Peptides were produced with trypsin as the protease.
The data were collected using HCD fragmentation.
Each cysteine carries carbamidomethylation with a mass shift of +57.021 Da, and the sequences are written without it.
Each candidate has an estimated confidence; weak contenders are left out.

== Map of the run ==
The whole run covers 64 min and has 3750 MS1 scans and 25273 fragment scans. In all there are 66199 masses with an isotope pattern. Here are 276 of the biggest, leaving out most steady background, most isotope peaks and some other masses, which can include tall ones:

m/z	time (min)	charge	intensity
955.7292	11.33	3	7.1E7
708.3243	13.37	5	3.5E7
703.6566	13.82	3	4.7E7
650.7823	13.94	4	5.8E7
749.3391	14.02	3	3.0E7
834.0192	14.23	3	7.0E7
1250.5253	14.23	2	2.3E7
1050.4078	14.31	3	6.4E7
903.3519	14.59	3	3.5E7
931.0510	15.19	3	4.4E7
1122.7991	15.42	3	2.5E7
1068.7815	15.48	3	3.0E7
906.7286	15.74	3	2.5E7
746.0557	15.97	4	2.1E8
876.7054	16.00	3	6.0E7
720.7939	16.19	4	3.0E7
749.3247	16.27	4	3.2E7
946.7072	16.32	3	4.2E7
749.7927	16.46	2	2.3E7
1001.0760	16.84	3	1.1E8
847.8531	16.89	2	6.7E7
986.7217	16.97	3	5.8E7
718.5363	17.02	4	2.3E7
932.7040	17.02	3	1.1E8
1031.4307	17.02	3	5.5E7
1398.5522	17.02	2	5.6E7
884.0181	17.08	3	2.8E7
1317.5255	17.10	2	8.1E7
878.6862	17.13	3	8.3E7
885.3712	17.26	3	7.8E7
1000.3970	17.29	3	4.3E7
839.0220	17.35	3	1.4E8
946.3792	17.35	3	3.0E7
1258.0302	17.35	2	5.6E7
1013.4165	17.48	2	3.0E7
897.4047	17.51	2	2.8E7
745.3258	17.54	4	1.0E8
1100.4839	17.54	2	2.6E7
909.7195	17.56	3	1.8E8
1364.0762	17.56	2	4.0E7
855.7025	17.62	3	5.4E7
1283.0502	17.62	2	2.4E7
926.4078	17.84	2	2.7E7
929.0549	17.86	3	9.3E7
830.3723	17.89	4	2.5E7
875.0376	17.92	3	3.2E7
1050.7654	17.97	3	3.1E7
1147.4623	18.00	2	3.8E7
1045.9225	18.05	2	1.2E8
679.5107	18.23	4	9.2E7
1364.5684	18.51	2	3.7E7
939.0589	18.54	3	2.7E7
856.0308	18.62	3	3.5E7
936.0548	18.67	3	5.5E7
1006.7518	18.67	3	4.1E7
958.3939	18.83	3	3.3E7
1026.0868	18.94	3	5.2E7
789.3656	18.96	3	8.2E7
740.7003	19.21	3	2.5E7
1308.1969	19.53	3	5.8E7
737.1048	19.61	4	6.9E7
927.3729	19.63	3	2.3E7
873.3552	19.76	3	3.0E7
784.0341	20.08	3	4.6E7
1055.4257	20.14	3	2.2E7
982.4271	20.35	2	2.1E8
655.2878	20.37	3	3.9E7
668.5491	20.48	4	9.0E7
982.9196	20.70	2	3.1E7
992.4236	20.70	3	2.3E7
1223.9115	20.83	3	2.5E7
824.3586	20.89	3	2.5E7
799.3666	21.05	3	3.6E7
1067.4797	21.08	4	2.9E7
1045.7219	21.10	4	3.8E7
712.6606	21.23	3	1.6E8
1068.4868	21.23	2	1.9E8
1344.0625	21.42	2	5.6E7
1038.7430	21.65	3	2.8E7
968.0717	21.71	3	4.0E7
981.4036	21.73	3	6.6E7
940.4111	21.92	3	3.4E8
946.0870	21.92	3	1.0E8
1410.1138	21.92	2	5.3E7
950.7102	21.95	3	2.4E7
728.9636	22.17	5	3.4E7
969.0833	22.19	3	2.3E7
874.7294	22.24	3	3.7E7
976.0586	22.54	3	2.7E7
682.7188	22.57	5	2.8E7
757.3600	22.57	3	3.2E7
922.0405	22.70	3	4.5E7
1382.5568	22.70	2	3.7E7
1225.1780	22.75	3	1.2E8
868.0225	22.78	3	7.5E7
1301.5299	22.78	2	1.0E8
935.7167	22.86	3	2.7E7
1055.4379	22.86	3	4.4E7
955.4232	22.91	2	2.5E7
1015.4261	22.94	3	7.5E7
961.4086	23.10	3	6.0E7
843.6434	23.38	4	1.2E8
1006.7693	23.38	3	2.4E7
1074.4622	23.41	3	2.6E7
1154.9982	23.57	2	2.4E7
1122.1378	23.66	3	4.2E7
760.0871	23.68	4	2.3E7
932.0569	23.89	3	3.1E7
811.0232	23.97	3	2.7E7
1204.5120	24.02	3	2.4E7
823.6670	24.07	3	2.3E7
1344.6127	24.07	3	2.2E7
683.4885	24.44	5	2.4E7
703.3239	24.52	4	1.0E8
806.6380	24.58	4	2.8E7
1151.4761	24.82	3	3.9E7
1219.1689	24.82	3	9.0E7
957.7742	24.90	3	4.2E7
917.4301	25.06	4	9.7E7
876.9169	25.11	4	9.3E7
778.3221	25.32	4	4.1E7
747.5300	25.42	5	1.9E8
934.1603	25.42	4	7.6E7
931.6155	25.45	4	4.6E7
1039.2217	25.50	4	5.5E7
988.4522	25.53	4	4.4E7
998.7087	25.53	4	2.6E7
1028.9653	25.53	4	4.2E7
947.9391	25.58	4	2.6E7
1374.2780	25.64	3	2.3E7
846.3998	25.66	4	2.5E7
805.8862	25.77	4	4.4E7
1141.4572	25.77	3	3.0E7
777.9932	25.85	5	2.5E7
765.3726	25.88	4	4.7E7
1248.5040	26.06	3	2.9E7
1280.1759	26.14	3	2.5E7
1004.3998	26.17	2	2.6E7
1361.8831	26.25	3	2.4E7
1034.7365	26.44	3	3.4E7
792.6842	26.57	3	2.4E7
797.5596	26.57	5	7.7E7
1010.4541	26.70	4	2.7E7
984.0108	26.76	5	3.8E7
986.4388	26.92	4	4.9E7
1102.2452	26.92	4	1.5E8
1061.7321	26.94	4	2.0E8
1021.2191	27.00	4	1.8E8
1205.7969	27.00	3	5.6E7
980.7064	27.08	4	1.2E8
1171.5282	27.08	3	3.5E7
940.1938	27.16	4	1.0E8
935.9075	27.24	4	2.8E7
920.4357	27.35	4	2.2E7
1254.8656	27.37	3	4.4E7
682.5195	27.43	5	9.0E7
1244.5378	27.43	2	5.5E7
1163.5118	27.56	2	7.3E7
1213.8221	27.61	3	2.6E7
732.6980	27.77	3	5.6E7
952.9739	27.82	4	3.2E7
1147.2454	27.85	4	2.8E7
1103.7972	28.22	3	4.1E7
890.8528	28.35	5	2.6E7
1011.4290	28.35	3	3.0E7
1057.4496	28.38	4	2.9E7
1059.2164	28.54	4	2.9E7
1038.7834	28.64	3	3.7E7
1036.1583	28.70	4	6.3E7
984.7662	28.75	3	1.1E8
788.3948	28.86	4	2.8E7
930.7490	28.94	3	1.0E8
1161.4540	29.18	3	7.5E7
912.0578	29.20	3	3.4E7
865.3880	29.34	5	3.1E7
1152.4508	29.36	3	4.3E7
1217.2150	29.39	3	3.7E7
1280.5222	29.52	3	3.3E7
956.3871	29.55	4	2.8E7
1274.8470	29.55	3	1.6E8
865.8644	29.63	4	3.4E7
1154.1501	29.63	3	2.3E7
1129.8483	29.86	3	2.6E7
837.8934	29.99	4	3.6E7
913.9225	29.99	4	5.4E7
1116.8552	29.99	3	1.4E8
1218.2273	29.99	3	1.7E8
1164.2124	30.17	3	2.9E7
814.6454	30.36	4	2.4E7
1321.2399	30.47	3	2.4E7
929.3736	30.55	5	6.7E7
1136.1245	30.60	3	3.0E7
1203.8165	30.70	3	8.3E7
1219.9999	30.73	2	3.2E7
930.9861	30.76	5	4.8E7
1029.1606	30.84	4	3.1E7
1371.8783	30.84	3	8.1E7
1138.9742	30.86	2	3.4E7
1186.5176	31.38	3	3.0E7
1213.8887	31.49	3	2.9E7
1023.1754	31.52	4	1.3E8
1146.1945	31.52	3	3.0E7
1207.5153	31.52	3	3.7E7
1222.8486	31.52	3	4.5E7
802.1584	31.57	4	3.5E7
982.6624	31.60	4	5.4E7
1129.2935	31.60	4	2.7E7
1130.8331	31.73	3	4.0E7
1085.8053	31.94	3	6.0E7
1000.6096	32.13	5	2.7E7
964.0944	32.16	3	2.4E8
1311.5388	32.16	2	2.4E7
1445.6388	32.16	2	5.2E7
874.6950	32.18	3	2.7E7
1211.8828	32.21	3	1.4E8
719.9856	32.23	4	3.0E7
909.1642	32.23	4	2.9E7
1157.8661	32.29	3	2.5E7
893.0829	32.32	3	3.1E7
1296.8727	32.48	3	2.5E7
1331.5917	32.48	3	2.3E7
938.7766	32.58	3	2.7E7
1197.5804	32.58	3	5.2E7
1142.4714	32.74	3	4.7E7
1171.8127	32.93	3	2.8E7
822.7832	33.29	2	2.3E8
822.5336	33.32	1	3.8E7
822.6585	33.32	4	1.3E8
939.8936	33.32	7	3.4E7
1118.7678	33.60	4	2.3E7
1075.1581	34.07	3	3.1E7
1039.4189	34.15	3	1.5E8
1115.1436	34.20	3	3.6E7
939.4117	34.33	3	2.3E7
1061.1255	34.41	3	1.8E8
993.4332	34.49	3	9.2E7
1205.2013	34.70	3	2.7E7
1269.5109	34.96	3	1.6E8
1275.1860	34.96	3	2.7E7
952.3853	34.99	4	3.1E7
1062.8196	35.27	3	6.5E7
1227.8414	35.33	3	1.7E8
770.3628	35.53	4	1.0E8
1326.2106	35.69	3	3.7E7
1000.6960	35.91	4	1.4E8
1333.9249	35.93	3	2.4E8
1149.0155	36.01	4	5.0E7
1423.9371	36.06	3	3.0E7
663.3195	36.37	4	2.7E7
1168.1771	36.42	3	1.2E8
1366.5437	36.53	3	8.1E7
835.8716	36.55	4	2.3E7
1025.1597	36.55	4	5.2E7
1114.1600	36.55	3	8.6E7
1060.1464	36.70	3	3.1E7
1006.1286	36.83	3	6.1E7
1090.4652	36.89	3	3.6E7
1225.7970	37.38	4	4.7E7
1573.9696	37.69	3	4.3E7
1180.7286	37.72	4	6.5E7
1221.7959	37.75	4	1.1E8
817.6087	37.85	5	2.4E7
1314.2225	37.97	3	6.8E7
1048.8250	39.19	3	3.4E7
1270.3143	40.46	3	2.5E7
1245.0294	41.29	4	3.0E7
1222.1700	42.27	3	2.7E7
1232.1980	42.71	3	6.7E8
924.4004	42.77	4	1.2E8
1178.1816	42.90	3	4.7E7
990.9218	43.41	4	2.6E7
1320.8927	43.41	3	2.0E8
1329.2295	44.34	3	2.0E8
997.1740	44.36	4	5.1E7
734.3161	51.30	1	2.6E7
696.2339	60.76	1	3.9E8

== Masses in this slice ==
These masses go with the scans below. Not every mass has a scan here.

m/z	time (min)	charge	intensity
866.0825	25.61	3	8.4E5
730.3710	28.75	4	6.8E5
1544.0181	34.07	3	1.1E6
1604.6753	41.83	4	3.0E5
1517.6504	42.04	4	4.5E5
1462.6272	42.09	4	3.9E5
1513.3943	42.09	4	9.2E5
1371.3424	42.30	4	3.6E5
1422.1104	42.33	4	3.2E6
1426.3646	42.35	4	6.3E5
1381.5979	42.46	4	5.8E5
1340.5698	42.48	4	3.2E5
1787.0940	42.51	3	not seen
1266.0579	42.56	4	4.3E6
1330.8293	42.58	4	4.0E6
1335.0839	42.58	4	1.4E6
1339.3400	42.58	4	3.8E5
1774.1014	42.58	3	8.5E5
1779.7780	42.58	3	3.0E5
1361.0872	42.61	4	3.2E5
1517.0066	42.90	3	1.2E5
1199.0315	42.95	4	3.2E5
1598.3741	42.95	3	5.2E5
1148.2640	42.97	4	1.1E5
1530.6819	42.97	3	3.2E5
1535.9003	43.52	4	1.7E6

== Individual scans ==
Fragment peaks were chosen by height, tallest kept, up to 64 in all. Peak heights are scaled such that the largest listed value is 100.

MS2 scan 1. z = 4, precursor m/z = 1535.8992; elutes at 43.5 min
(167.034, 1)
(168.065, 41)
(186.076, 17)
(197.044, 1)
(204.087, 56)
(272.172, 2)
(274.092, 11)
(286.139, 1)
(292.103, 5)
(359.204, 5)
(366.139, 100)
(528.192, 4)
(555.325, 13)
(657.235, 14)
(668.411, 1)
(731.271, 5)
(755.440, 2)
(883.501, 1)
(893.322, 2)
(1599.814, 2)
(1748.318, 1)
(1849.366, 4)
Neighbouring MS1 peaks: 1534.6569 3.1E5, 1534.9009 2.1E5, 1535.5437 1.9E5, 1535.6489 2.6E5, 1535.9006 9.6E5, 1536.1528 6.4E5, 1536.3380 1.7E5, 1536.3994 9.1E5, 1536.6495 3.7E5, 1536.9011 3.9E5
Fragment annotation: none
Call: unknown

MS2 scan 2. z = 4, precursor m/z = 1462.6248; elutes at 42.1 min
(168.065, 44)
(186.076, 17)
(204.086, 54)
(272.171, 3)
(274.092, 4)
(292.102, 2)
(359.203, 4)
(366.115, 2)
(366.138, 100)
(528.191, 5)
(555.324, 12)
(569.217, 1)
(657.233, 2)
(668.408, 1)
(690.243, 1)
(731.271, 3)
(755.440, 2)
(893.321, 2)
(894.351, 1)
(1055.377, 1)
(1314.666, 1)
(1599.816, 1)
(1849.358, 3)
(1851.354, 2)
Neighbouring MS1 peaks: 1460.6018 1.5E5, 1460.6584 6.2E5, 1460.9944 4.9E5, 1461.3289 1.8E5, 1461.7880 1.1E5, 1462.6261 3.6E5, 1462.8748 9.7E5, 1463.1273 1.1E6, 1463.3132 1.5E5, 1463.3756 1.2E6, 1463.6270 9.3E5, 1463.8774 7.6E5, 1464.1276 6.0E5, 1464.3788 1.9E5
Fragment annotation: none
Call: none found

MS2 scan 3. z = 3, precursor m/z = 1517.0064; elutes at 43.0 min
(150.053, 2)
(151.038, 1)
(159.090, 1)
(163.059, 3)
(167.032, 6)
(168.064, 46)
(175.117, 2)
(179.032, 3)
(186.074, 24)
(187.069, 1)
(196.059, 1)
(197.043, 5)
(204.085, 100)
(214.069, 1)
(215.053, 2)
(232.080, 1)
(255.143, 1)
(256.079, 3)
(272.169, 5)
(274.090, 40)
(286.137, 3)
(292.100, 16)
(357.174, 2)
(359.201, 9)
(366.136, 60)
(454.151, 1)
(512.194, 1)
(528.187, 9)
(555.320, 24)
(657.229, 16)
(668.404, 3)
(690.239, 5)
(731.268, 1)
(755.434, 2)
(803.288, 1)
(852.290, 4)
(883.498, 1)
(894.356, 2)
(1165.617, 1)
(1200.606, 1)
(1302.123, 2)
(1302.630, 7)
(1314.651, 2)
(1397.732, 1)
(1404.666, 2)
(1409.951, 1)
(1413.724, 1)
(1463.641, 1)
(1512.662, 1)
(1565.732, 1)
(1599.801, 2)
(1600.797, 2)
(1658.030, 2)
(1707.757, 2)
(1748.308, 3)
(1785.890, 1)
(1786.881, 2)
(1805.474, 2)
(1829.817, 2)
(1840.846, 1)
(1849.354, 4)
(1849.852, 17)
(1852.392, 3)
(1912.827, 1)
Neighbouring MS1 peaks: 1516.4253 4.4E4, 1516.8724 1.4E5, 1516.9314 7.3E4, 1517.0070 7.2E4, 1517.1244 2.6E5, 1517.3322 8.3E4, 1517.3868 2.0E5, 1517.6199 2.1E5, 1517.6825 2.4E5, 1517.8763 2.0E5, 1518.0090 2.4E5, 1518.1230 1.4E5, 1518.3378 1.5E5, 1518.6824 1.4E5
Fragment annotation: none
Call: unassigned

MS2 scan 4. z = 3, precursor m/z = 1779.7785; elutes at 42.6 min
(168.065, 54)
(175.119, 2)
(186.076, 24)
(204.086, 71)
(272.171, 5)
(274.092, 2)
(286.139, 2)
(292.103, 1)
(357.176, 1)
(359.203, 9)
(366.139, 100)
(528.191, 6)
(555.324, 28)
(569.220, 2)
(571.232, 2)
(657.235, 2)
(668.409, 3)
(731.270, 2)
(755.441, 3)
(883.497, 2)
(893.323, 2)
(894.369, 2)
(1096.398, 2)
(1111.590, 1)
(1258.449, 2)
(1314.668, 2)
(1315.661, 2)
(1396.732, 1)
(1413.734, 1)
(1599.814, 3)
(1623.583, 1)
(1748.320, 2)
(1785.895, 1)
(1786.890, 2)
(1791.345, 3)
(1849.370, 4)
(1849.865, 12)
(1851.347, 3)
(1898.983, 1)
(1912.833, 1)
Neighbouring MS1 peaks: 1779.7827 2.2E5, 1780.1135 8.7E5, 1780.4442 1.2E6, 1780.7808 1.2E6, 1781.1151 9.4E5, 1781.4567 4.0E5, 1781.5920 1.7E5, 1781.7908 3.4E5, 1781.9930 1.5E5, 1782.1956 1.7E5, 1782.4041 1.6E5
Fragment annotation: none
Call: not identified

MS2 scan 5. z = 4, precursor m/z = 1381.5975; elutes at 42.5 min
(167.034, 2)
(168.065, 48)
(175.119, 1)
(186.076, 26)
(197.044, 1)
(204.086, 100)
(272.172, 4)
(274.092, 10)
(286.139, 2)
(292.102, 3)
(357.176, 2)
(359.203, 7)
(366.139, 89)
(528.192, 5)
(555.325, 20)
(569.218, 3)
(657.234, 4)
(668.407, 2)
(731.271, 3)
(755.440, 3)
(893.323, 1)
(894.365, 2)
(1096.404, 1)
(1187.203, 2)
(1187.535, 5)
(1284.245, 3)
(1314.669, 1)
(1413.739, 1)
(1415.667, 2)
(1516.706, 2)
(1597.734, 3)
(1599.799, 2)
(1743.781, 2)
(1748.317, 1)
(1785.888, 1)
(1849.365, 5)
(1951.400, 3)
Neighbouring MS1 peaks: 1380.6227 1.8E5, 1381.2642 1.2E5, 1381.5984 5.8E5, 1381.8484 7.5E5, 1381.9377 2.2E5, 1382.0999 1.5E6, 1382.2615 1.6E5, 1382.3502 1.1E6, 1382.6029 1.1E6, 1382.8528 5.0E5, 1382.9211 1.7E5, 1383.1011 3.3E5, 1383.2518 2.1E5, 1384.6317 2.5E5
Fragment annotation: none
Call: no peptide assigned

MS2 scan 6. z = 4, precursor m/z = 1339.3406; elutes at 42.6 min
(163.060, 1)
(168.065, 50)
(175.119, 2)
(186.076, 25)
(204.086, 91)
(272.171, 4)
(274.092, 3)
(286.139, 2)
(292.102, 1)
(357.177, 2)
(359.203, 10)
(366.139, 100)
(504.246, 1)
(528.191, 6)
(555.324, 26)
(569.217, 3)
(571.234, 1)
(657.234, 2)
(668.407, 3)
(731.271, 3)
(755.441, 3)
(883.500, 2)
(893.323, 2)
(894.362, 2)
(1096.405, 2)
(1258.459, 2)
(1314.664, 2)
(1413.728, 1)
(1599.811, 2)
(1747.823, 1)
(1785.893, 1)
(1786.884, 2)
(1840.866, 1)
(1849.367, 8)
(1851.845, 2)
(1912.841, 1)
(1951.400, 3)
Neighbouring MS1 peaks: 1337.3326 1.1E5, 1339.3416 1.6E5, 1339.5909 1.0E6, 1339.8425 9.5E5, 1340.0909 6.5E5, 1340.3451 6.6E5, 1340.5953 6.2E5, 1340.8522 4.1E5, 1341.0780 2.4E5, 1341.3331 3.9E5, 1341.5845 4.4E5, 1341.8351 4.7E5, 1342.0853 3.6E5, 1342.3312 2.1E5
Fragment annotation: 175.119 y1, 272.171 y2, 359.203 y3, 555.324 y5, 668.407 y6, 755.441 y7, 883.500 y8, 286.139 b3, 357.177 b4, 504.246 b5, 894.362 b8, 1912.841 b17, 168.065 HexNAc-2H2O, 186.076 HexNAc-H2O, 204.086 HexNAc, 366.139 HexHexNAc, 528.191 Hex2HexNAc, 1747.823 Y0^2, 1849.367 Y1^2, 571.234 internal-PETQD
Call: DAVAFTCEPETQDATYLWWVNNQSLPVSPR carrying about 1858 Da of N-glycan of unsettled composition, taking the precursor as the M+2 isotope peak
Match confidence: fairly high, 90%

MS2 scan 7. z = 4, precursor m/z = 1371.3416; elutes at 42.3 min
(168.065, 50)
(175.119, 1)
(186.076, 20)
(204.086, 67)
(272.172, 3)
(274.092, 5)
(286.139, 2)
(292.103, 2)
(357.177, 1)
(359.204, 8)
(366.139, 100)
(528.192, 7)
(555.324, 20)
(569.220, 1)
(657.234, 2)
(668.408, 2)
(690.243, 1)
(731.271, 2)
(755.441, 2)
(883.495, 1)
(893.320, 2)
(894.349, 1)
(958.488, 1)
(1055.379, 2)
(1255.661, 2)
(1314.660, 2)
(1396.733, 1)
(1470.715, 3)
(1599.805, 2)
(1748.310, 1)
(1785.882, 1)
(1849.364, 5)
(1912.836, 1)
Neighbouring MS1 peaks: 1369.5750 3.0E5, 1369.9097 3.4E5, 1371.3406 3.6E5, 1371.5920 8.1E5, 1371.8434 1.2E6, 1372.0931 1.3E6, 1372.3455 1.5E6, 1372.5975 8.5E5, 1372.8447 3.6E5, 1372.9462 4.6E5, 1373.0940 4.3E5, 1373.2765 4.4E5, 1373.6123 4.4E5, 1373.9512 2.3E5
Fragment annotation: none
Call: unknown

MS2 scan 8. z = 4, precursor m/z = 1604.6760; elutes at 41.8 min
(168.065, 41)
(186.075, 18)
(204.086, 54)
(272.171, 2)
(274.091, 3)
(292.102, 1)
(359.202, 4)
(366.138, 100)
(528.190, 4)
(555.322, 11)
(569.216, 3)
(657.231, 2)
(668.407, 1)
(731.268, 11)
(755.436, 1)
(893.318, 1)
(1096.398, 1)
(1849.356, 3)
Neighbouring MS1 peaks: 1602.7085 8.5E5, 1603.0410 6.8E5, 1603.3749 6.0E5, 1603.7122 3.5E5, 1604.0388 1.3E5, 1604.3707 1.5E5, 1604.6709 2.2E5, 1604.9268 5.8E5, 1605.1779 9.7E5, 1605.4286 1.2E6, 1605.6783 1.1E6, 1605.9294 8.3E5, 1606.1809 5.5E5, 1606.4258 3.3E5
Fragment annotation: none
Call: unidentified

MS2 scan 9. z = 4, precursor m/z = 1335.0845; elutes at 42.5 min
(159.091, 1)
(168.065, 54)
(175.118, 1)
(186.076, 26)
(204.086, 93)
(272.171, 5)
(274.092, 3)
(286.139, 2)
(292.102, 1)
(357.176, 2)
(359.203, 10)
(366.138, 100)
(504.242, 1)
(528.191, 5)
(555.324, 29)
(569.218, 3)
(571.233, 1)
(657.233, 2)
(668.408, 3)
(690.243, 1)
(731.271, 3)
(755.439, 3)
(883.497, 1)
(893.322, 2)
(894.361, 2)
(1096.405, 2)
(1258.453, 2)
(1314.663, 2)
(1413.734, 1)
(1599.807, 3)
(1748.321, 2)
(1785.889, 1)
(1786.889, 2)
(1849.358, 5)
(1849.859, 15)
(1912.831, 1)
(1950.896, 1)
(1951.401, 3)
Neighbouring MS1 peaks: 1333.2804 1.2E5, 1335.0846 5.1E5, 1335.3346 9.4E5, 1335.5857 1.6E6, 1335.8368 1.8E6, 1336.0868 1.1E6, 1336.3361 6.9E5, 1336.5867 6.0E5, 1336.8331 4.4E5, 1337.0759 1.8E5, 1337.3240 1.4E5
Fragment annotation: 175.118 y1, 272.171 y2, 359.203 y3, 555.324 y5, 668.408 y6, 755.439 y7, 883.497 y8, 286.139 b3, 357.176 b4, 504.242 b5, 894.361 b8, 1912.831 b17, 168.065 HexNAc-2H2O, 186.076 HexNAc-H2O, 204.086 HexNAc, 274.092 NeuAc-H2O, 292.102 NeuAc, 366.138 HexHexNAc, 528.191 Hex2HexNAc, 657.233 HexHexNAcNeuAc, 1849.358 Y1^2, 1950.896 Y2^2, 571.233 internal-PETQD, 159.091 imm. W, 1849.859 Y1^2 isotope, 1951.401 Y2^2 isotope
Call: DAVAFTCEPETQDATYLWWVNNQSLPVSPR carrying about 1841 Da of N-glycan of unsettled composition, taking the precursor as the M+2 isotope peak
Match confidence: fairly high, 90%

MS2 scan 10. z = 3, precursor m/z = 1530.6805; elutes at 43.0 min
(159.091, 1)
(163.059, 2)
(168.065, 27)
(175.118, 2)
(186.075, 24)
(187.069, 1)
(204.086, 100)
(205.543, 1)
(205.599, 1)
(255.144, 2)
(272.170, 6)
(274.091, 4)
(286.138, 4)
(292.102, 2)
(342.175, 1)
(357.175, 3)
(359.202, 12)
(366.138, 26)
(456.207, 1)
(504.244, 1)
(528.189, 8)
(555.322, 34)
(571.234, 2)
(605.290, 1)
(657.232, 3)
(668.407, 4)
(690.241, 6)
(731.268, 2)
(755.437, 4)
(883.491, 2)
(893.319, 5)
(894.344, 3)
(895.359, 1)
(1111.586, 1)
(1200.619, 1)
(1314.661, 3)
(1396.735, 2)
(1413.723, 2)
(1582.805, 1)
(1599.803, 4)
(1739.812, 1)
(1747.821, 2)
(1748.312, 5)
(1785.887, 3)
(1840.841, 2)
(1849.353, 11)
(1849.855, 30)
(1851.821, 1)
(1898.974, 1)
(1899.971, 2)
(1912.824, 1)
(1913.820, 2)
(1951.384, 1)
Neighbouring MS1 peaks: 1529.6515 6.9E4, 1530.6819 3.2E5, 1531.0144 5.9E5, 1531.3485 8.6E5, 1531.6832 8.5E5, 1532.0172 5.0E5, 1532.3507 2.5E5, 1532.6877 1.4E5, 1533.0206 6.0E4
Fragment annotation: 175.118 y1, 272.170 y2, 359.202 y3, 555.322 y5, 668.407 y6, 755.437 y7, 883.491 y8, 1111.586 y10, 1396.735 y12, 1582.805 y13, 187.069 b2, 286.138 b3, 357.175 b4, 504.244 b5, 605.290 b6, 1912.824 b17, 255.144 y2-NH3, 342.175 y3-NH3, 168.065 HexNAc-2H2O, 186.075 HexNAc-H2O, 204.086 HexNAc, 366.138 HexHexNAc, 528.189 Hex2HexNAc, 1747.821 Y0^2, 1849.353 Y1^2, 456.207 internal-PETQ, 571.234 internal-PETQD, 159.091 imm. W, 1748.312 Y0^2 isotope, 1849.855 Y1^2 isotope, 1913.820 b17 isotope
Call: DAVAFTCEPETQDATYLWWVNNQSLPVSPR carrying about 1095 Da of N-glycan of unsettled composition
Match confidence: fairly high, 90%

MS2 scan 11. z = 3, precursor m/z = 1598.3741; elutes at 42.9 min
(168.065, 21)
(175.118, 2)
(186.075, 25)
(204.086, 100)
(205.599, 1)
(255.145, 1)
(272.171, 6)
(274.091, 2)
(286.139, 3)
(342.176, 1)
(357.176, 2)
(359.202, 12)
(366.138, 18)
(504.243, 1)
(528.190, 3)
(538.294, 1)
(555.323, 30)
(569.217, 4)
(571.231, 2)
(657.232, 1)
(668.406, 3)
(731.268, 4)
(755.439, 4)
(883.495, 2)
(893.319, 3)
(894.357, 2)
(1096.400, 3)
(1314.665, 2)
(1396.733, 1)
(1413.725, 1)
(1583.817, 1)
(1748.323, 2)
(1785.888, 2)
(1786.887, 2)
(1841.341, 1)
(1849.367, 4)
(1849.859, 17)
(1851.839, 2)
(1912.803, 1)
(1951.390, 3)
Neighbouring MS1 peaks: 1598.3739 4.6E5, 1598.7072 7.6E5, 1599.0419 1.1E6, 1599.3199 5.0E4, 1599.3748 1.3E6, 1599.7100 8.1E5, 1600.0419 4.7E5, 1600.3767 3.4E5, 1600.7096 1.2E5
Fragment annotation: none
Call: no peptide assigned

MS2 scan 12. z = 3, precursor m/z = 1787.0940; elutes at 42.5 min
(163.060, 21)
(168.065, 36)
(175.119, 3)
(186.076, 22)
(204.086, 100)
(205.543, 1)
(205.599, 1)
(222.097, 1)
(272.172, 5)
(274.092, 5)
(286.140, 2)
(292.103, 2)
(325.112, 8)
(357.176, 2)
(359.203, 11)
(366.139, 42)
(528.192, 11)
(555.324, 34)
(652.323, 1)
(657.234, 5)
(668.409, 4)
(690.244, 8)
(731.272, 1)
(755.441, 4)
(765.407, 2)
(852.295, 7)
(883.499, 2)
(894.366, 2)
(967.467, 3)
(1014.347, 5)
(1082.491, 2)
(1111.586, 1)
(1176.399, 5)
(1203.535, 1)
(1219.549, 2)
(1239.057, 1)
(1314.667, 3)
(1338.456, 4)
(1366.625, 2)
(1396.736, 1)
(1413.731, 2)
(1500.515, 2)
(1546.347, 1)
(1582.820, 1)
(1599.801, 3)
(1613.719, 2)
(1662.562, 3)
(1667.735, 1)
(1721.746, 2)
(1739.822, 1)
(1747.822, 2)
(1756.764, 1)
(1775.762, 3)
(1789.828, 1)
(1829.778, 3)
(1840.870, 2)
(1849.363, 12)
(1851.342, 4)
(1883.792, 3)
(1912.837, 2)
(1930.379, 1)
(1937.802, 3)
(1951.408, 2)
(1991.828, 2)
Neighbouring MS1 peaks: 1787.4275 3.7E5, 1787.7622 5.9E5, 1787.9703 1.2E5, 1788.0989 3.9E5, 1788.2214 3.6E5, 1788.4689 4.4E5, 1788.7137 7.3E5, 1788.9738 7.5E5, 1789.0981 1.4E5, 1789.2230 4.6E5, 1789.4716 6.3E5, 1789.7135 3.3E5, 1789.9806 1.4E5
Fragment annotation: 175.119 y1, 272.172 y2, 359.203 y3, 555.324 y5, 668.409 y6, 755.441 y7, 883.499 y8, 1111.586 y10, 1396.736 y12, 1582.820 y13, 286.140 b3, 357.176 b4, 894.366 b8, 1912.837 b17, 168.065 HexNAc-2H2O, 186.076 HexNAc-H2O, 204.086 HexNAc, 366.139 HexHexNAc, 528.192 Hex2HexNAc, 1747.822 Y0^2, 1849.363 Y1^2
Call: DAVAFTCEPETQDATYLWWVNNQSLPVSPR plus an N-glycan near 1865 Da; its composition is open
Match confidence: fairly high, 90%

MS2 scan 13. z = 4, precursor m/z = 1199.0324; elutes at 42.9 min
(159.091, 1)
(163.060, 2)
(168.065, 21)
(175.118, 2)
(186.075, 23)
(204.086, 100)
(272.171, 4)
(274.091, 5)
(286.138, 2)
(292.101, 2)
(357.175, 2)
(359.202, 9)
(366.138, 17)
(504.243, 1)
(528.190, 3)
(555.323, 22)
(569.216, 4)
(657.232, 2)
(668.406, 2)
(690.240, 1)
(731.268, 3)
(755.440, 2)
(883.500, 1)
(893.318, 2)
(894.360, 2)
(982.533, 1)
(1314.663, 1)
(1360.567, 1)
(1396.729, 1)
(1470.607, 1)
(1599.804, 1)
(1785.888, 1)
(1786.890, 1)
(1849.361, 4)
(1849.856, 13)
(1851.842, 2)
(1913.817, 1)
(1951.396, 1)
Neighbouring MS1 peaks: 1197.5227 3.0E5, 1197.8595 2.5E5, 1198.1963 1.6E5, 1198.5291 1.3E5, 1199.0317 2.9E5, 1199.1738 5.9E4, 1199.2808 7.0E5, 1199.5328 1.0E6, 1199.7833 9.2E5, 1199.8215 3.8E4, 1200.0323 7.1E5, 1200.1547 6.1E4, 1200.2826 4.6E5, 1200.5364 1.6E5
Fragment annotation: none
Call: unknown

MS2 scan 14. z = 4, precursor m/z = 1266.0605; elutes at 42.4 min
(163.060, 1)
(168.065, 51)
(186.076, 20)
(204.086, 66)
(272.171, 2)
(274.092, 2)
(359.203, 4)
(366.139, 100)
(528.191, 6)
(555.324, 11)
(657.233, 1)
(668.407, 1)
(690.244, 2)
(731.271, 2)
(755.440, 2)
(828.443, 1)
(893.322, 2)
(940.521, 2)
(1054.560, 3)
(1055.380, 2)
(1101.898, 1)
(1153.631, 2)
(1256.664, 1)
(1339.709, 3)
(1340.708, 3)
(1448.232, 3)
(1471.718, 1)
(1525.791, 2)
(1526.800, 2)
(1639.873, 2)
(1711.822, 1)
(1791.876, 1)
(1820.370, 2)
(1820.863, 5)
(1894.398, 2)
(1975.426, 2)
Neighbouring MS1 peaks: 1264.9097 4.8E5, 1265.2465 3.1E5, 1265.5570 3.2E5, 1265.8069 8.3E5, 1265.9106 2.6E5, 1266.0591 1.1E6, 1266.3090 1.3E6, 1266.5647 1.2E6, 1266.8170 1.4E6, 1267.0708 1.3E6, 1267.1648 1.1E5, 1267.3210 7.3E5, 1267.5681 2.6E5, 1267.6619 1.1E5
Fragment annotation: none
Call: no reliable match

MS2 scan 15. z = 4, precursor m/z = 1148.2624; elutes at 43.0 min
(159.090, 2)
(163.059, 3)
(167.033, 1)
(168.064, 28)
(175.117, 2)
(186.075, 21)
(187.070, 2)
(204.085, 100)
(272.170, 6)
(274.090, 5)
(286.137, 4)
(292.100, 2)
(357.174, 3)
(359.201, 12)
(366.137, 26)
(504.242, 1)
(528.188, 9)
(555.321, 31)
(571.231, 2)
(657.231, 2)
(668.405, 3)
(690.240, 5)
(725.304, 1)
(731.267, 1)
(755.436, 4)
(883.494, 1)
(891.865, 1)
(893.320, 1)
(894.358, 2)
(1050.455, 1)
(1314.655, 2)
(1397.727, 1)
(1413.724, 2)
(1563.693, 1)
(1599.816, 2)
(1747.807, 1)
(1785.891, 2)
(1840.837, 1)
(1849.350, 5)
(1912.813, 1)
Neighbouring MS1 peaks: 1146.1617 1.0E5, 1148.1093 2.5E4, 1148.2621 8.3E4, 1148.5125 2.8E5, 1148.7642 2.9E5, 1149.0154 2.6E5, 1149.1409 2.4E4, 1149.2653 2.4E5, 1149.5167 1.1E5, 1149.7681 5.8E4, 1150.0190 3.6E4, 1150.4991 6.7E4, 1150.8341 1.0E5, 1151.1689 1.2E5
Fragment annotation: 175.117 y1, 272.170 y2, 359.201 y3, 555.321 y5, 668.405 y6, 755.436 y7, 883.494 y8, 187.070 b2, 286.137 b3, 357.174 b4, 504.242 b5, 894.358 b8, 1912.813 b17, 168.064 HexNAc-2H2O, 186.075 HexNAc-H2O, 204.085 HexNAc, 366.137 HexHexNAc, 528.188 Hex2HexNAc, 1747.807 Y0^2, 1849.350 Y1^2, 571.231 internal-PETQD, 159.090 imm. W
Call: DAVAFTCEPETQDATYLWWVNNQSLPVSPR plus an N-glycan near 1095 Da; its composition is open
Match confidence: fairly high, 90%

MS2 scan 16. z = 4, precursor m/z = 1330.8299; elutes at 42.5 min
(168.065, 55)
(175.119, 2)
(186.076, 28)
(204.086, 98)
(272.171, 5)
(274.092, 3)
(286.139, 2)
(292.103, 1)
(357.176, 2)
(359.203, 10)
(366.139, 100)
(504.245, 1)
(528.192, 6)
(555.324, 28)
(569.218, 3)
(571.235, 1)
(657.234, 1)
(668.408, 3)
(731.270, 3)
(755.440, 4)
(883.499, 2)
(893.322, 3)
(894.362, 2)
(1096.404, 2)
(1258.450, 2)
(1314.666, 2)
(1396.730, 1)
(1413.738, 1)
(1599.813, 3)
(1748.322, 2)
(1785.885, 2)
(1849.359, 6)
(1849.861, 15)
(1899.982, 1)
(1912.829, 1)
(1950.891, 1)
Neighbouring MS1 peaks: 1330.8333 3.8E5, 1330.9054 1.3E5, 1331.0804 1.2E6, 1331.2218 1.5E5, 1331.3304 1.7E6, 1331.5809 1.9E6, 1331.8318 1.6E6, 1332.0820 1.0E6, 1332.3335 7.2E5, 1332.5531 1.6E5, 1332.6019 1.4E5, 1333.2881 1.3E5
Fragment annotation: 175.119 y1, 272.171 y2, 359.203 y3, 555.324 y5, 668.408 y6, 755.440 y7, 883.499 y8, 1396.730 y12, 286.139 b3, 357.176 b4, 504.245 b5, 894.362 b8, 1912.829 b17, 168.065 HexNAc-2H2O, 186.076 HexNAc-H2O, 204.086 HexNAc, 366.139 HexHexNAc, 528.192 Hex2HexNAc, 1849.359 Y1^2, 1950.891 Y2^2, 571.235 internal-PETQD, 1849.861 Y1^2 isotope
Call: DAVAFTCEPETQDATYLWWVNNQSLPVSPR plus an N-glycan near 1826 Da; its composition is open
Match confidence: fairly high, 90%

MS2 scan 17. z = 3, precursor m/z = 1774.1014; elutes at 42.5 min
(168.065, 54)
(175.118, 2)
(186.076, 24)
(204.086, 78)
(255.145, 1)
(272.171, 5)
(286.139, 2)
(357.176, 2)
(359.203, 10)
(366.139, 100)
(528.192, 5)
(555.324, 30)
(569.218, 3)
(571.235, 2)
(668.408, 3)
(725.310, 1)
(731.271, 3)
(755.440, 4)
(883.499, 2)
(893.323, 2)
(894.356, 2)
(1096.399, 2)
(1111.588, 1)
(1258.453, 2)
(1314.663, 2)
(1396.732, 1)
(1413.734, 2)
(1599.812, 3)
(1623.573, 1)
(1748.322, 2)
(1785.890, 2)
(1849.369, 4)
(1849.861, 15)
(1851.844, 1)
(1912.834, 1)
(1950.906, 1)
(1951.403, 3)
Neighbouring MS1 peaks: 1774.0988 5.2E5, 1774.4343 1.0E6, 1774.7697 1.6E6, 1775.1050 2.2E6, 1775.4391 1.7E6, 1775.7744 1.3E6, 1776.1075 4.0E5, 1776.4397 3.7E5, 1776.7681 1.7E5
Fragment annotation: 175.118 y1, 272.171 y2, 359.203 y3, 555.324 y5, 668.408 y6, 755.440 y7, 883.499 y8, 1111.588 y10, 1396.732 y12, 286.139 b3, 357.176 b4, 894.356 b8, 1912.834 b17, 255.145 y2-NH3, 168.065 HexNAc-2H2O, 186.076 HexNAc-H2O, 204.086 HexNAc, 366.139 HexHexNAc, 528.192 Hex2HexNAc, 1849.369 Y1^2, 1950.906 Y2^2, 571.235 internal-PETQD, 1849.861 Y1^2 isotope, 1951.403 Y2^2 isotope
Call: DAVAFTCEPETQDATYLWWVNN(HexNAc5Hex5)QSLPVSPR
Match confidence: fairly high, 90%

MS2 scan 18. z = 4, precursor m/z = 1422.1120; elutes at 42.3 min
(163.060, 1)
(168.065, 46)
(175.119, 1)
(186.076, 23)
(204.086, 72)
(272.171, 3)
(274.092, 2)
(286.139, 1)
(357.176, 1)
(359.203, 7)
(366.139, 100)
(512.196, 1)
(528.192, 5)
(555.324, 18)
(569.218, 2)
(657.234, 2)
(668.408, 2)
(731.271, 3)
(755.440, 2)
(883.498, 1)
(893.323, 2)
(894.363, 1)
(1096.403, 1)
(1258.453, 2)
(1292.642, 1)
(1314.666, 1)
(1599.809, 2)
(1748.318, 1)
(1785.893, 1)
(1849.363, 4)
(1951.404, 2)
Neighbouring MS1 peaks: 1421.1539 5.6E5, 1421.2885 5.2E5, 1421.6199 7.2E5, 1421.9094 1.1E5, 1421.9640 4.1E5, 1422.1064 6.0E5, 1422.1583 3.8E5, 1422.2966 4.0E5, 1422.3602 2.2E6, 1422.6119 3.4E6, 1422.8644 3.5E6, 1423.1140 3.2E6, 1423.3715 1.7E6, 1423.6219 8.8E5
Fragment annotation: none
Call: not identified

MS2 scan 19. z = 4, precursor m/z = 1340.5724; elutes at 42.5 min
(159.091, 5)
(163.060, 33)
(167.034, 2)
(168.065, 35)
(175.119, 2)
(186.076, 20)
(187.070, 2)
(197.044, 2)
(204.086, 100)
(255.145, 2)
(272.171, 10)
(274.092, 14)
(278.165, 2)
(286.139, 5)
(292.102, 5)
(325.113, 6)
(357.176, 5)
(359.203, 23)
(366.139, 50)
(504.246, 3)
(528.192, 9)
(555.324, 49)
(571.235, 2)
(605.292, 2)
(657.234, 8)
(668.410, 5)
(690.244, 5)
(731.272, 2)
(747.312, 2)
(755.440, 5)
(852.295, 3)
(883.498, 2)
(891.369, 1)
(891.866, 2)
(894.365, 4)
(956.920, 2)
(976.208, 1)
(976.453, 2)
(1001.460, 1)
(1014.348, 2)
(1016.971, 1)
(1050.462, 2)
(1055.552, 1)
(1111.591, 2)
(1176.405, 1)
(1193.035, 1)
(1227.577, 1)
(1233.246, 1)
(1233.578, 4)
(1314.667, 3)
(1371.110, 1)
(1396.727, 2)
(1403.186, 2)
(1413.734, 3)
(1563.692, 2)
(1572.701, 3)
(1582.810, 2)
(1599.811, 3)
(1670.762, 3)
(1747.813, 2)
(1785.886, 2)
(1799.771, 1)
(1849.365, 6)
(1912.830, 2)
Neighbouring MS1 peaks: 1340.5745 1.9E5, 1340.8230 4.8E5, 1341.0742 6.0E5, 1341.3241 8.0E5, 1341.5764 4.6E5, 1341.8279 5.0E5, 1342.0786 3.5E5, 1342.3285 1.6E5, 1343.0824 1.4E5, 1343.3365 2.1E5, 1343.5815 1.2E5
Fragment annotation: 175.119 y1, 272.171 y2, 359.203 y3, 555.324 y5, 278.165 y5^2, 668.410 y6, 755.440 y7, 883.498 y8, 1111.591 y10, 1396.727 y12, 1582.810 y13, 187.070 b2, 286.139 b3, 357.176 b4, 504.246 b5, 605.292 b6, 894.365 b8, 1912.830 b17, 255.145 y2-NH3, 747.312 b7-H2O, 168.065 HexNAc-2H2O, 186.076 HexNAc-H2O, 204.086 HexNAc, 366.139 HexHexNAc, 528.192 Hex2HexNAc, 1233.246 Y1^3, 1747.813 Y0^2, 1849.365 Y1^2, 571.235 internal-PETQD, 159.091 imm. W, 1233.578 Y1^3 isotope
Call: DAVAFTCEPETQDATYLWWVNNQSLPVSPR with an N-glycan of about 1865 Da, composition not settled
Match confidence: fairly high, 90%

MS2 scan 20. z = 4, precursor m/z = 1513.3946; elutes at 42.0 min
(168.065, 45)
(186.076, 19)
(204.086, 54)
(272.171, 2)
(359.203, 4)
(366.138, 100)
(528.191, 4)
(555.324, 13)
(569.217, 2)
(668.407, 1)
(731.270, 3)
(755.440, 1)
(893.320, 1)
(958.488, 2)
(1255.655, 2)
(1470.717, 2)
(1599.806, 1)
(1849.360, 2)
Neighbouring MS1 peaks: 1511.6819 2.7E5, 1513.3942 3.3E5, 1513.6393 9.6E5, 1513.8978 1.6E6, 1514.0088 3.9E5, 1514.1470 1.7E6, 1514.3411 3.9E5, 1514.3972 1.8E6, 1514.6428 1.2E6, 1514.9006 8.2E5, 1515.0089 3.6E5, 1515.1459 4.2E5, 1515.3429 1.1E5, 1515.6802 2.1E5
Fragment annotation: none
Call: not identified

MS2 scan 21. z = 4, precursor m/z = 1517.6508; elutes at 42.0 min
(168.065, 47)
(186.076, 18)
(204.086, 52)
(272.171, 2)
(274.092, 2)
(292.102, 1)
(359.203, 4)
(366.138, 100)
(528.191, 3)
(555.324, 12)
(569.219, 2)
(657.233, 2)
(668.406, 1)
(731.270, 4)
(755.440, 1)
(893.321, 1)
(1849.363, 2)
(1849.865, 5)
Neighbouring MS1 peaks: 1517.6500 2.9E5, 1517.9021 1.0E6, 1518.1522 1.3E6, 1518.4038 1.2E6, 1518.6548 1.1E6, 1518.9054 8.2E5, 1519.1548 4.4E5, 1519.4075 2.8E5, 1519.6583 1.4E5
Fragment annotation: none
Call: no confident match

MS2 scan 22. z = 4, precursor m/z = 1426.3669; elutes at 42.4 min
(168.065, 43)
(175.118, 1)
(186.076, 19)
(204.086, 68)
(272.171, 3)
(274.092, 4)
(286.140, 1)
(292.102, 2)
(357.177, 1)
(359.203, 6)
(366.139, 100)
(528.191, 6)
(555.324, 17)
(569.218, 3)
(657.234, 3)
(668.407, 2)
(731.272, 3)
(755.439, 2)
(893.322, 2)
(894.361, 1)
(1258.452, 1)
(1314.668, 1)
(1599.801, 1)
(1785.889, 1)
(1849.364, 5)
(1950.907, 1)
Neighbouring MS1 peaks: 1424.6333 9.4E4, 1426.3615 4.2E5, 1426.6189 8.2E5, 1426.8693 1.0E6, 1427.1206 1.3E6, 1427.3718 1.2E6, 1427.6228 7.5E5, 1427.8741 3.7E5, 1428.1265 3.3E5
Fragment annotation: 175.118 y1, 272.171 y2, 359.203 y3, 555.324 y5, 668.407 y6, 755.439 y7, 286.140 b3, 357.177 b4, 894.361 b8, 168.065 HexNAc-2H2O, 186.076 HexNAc-H2O, 204.086 HexNAc, 274.092 NeuAc-H2O, 292.102 NeuAc, 366.139 HexHexNAc, 528.191 Hex2HexNAc, 657.234 HexHexNAcNeuAc, 1849.364 Y1^2, 1950.907 Y2^2
Call: DAVAFTCEPETQDATYLWWVNNQSLPVSPR with an N-glycan of about 2206 Da, composition not settled, taking the precursor as the M+2 isotope peak
Match confidence: fairly high, 90%

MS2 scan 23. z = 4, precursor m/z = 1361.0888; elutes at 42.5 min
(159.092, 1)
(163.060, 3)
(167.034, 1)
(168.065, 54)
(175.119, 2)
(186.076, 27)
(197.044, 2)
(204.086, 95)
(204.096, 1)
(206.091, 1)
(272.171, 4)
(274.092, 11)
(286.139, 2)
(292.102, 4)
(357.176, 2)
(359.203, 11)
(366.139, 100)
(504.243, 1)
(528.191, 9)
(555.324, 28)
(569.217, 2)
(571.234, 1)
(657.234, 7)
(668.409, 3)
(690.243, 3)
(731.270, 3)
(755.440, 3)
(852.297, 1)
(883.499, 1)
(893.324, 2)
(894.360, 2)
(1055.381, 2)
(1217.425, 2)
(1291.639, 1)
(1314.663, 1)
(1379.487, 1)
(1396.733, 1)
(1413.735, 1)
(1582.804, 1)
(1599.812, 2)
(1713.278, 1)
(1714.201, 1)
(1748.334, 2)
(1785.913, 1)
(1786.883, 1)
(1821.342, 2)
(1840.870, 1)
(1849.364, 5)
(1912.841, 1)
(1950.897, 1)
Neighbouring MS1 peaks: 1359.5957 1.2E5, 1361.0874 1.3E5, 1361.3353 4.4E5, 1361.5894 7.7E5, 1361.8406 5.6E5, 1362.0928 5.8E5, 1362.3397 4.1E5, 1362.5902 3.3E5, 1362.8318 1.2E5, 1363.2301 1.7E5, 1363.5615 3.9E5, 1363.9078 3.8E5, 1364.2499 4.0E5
Fragment annotation: 175.119 y1, 272.171 y2, 359.203 y3, 555.324 y5, 668.409 y6, 755.440 y7, 883.499 y8, 1396.733 y12, 1582.804 y13, 286.139 b3, 357.176 b4, 504.243 b5, 894.360 b8, 1912.841 b17, 168.065 HexNAc-2H2O, 186.076 HexNAc-H2O, 204.086 HexNAc, 366.139 HexHexNAc, 528.191 Hex2HexNAc, 1849.364 Y1^2, 1950.897 Y2^2, 571.234 internal-PETQD, 159.092 imm. W
Call: DAVAFTCEPETQDATYLWWVNNQSLPVSPR carrying about 1947 Da of N-glycan of unsettled composition
Match confidence: fairly high, 90%

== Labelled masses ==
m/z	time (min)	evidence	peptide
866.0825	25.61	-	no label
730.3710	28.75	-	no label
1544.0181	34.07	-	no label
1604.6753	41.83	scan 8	no label
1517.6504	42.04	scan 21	no label
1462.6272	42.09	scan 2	no label
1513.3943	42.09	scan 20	no label
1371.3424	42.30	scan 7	no label
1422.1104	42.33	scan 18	no label
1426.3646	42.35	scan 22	DAVAFTCEPETQDATYLWWVNNQSLPVSPR, glycosylated (about 2206 Da of glycan, composition uncertain), taking the precursor as the M+2 isotope peak
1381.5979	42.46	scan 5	no label
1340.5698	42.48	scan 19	DAVAFTCEPETQDATYLWWVNNQSLPVSPR with an N-glycan of about 1865 Da, composition not settled
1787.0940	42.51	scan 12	DAVAFTCEPETQDATYLWWVNNQSLPVSPR with an N-glycan of about 1865 Da, composition not settled
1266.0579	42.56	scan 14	no label
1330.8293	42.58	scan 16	DAVAFTCEPETQDATYLWWVNNQSLPVSPR, glycosylated (about 1826 Da of glycan, composition uncertain)
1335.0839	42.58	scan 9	DAVAFTCEPETQDATYLWWVNNQSLPVSPR plus an N-glycan near 1841 Da; its composition is open, taking the precursor as the M+2 isotope peak
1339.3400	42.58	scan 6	DAVAFTCEPETQDATYLWWVNNQSLPVSPR plus an N-glycan near 1858 Da; its composition is open, taking the precursor as the M+2 isotope peak
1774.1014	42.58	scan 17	DAVAFTCEPETQDATYLWWVNN(HexNAc5Hex5)QSLPVSPR
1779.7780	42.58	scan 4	no label
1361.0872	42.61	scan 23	DAVAFTCEPETQDATYLWWVNNQSLPVSPR, glycosylated (about 1947 Da of glycan, composition uncertain)
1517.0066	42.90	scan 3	no label
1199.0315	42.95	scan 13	no label
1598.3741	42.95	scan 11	no label
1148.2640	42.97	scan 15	DAVAFTCEPETQDATYLWWVNNQSLPVSPR plus an N-glycan near 1095 Da; its composition is open
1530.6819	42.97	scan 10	DAVAFTCEPETQDATYLWWVNNQSLPVSPR, glycosylated (about 1095 Da of glycan, composition uncertain)
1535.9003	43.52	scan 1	no label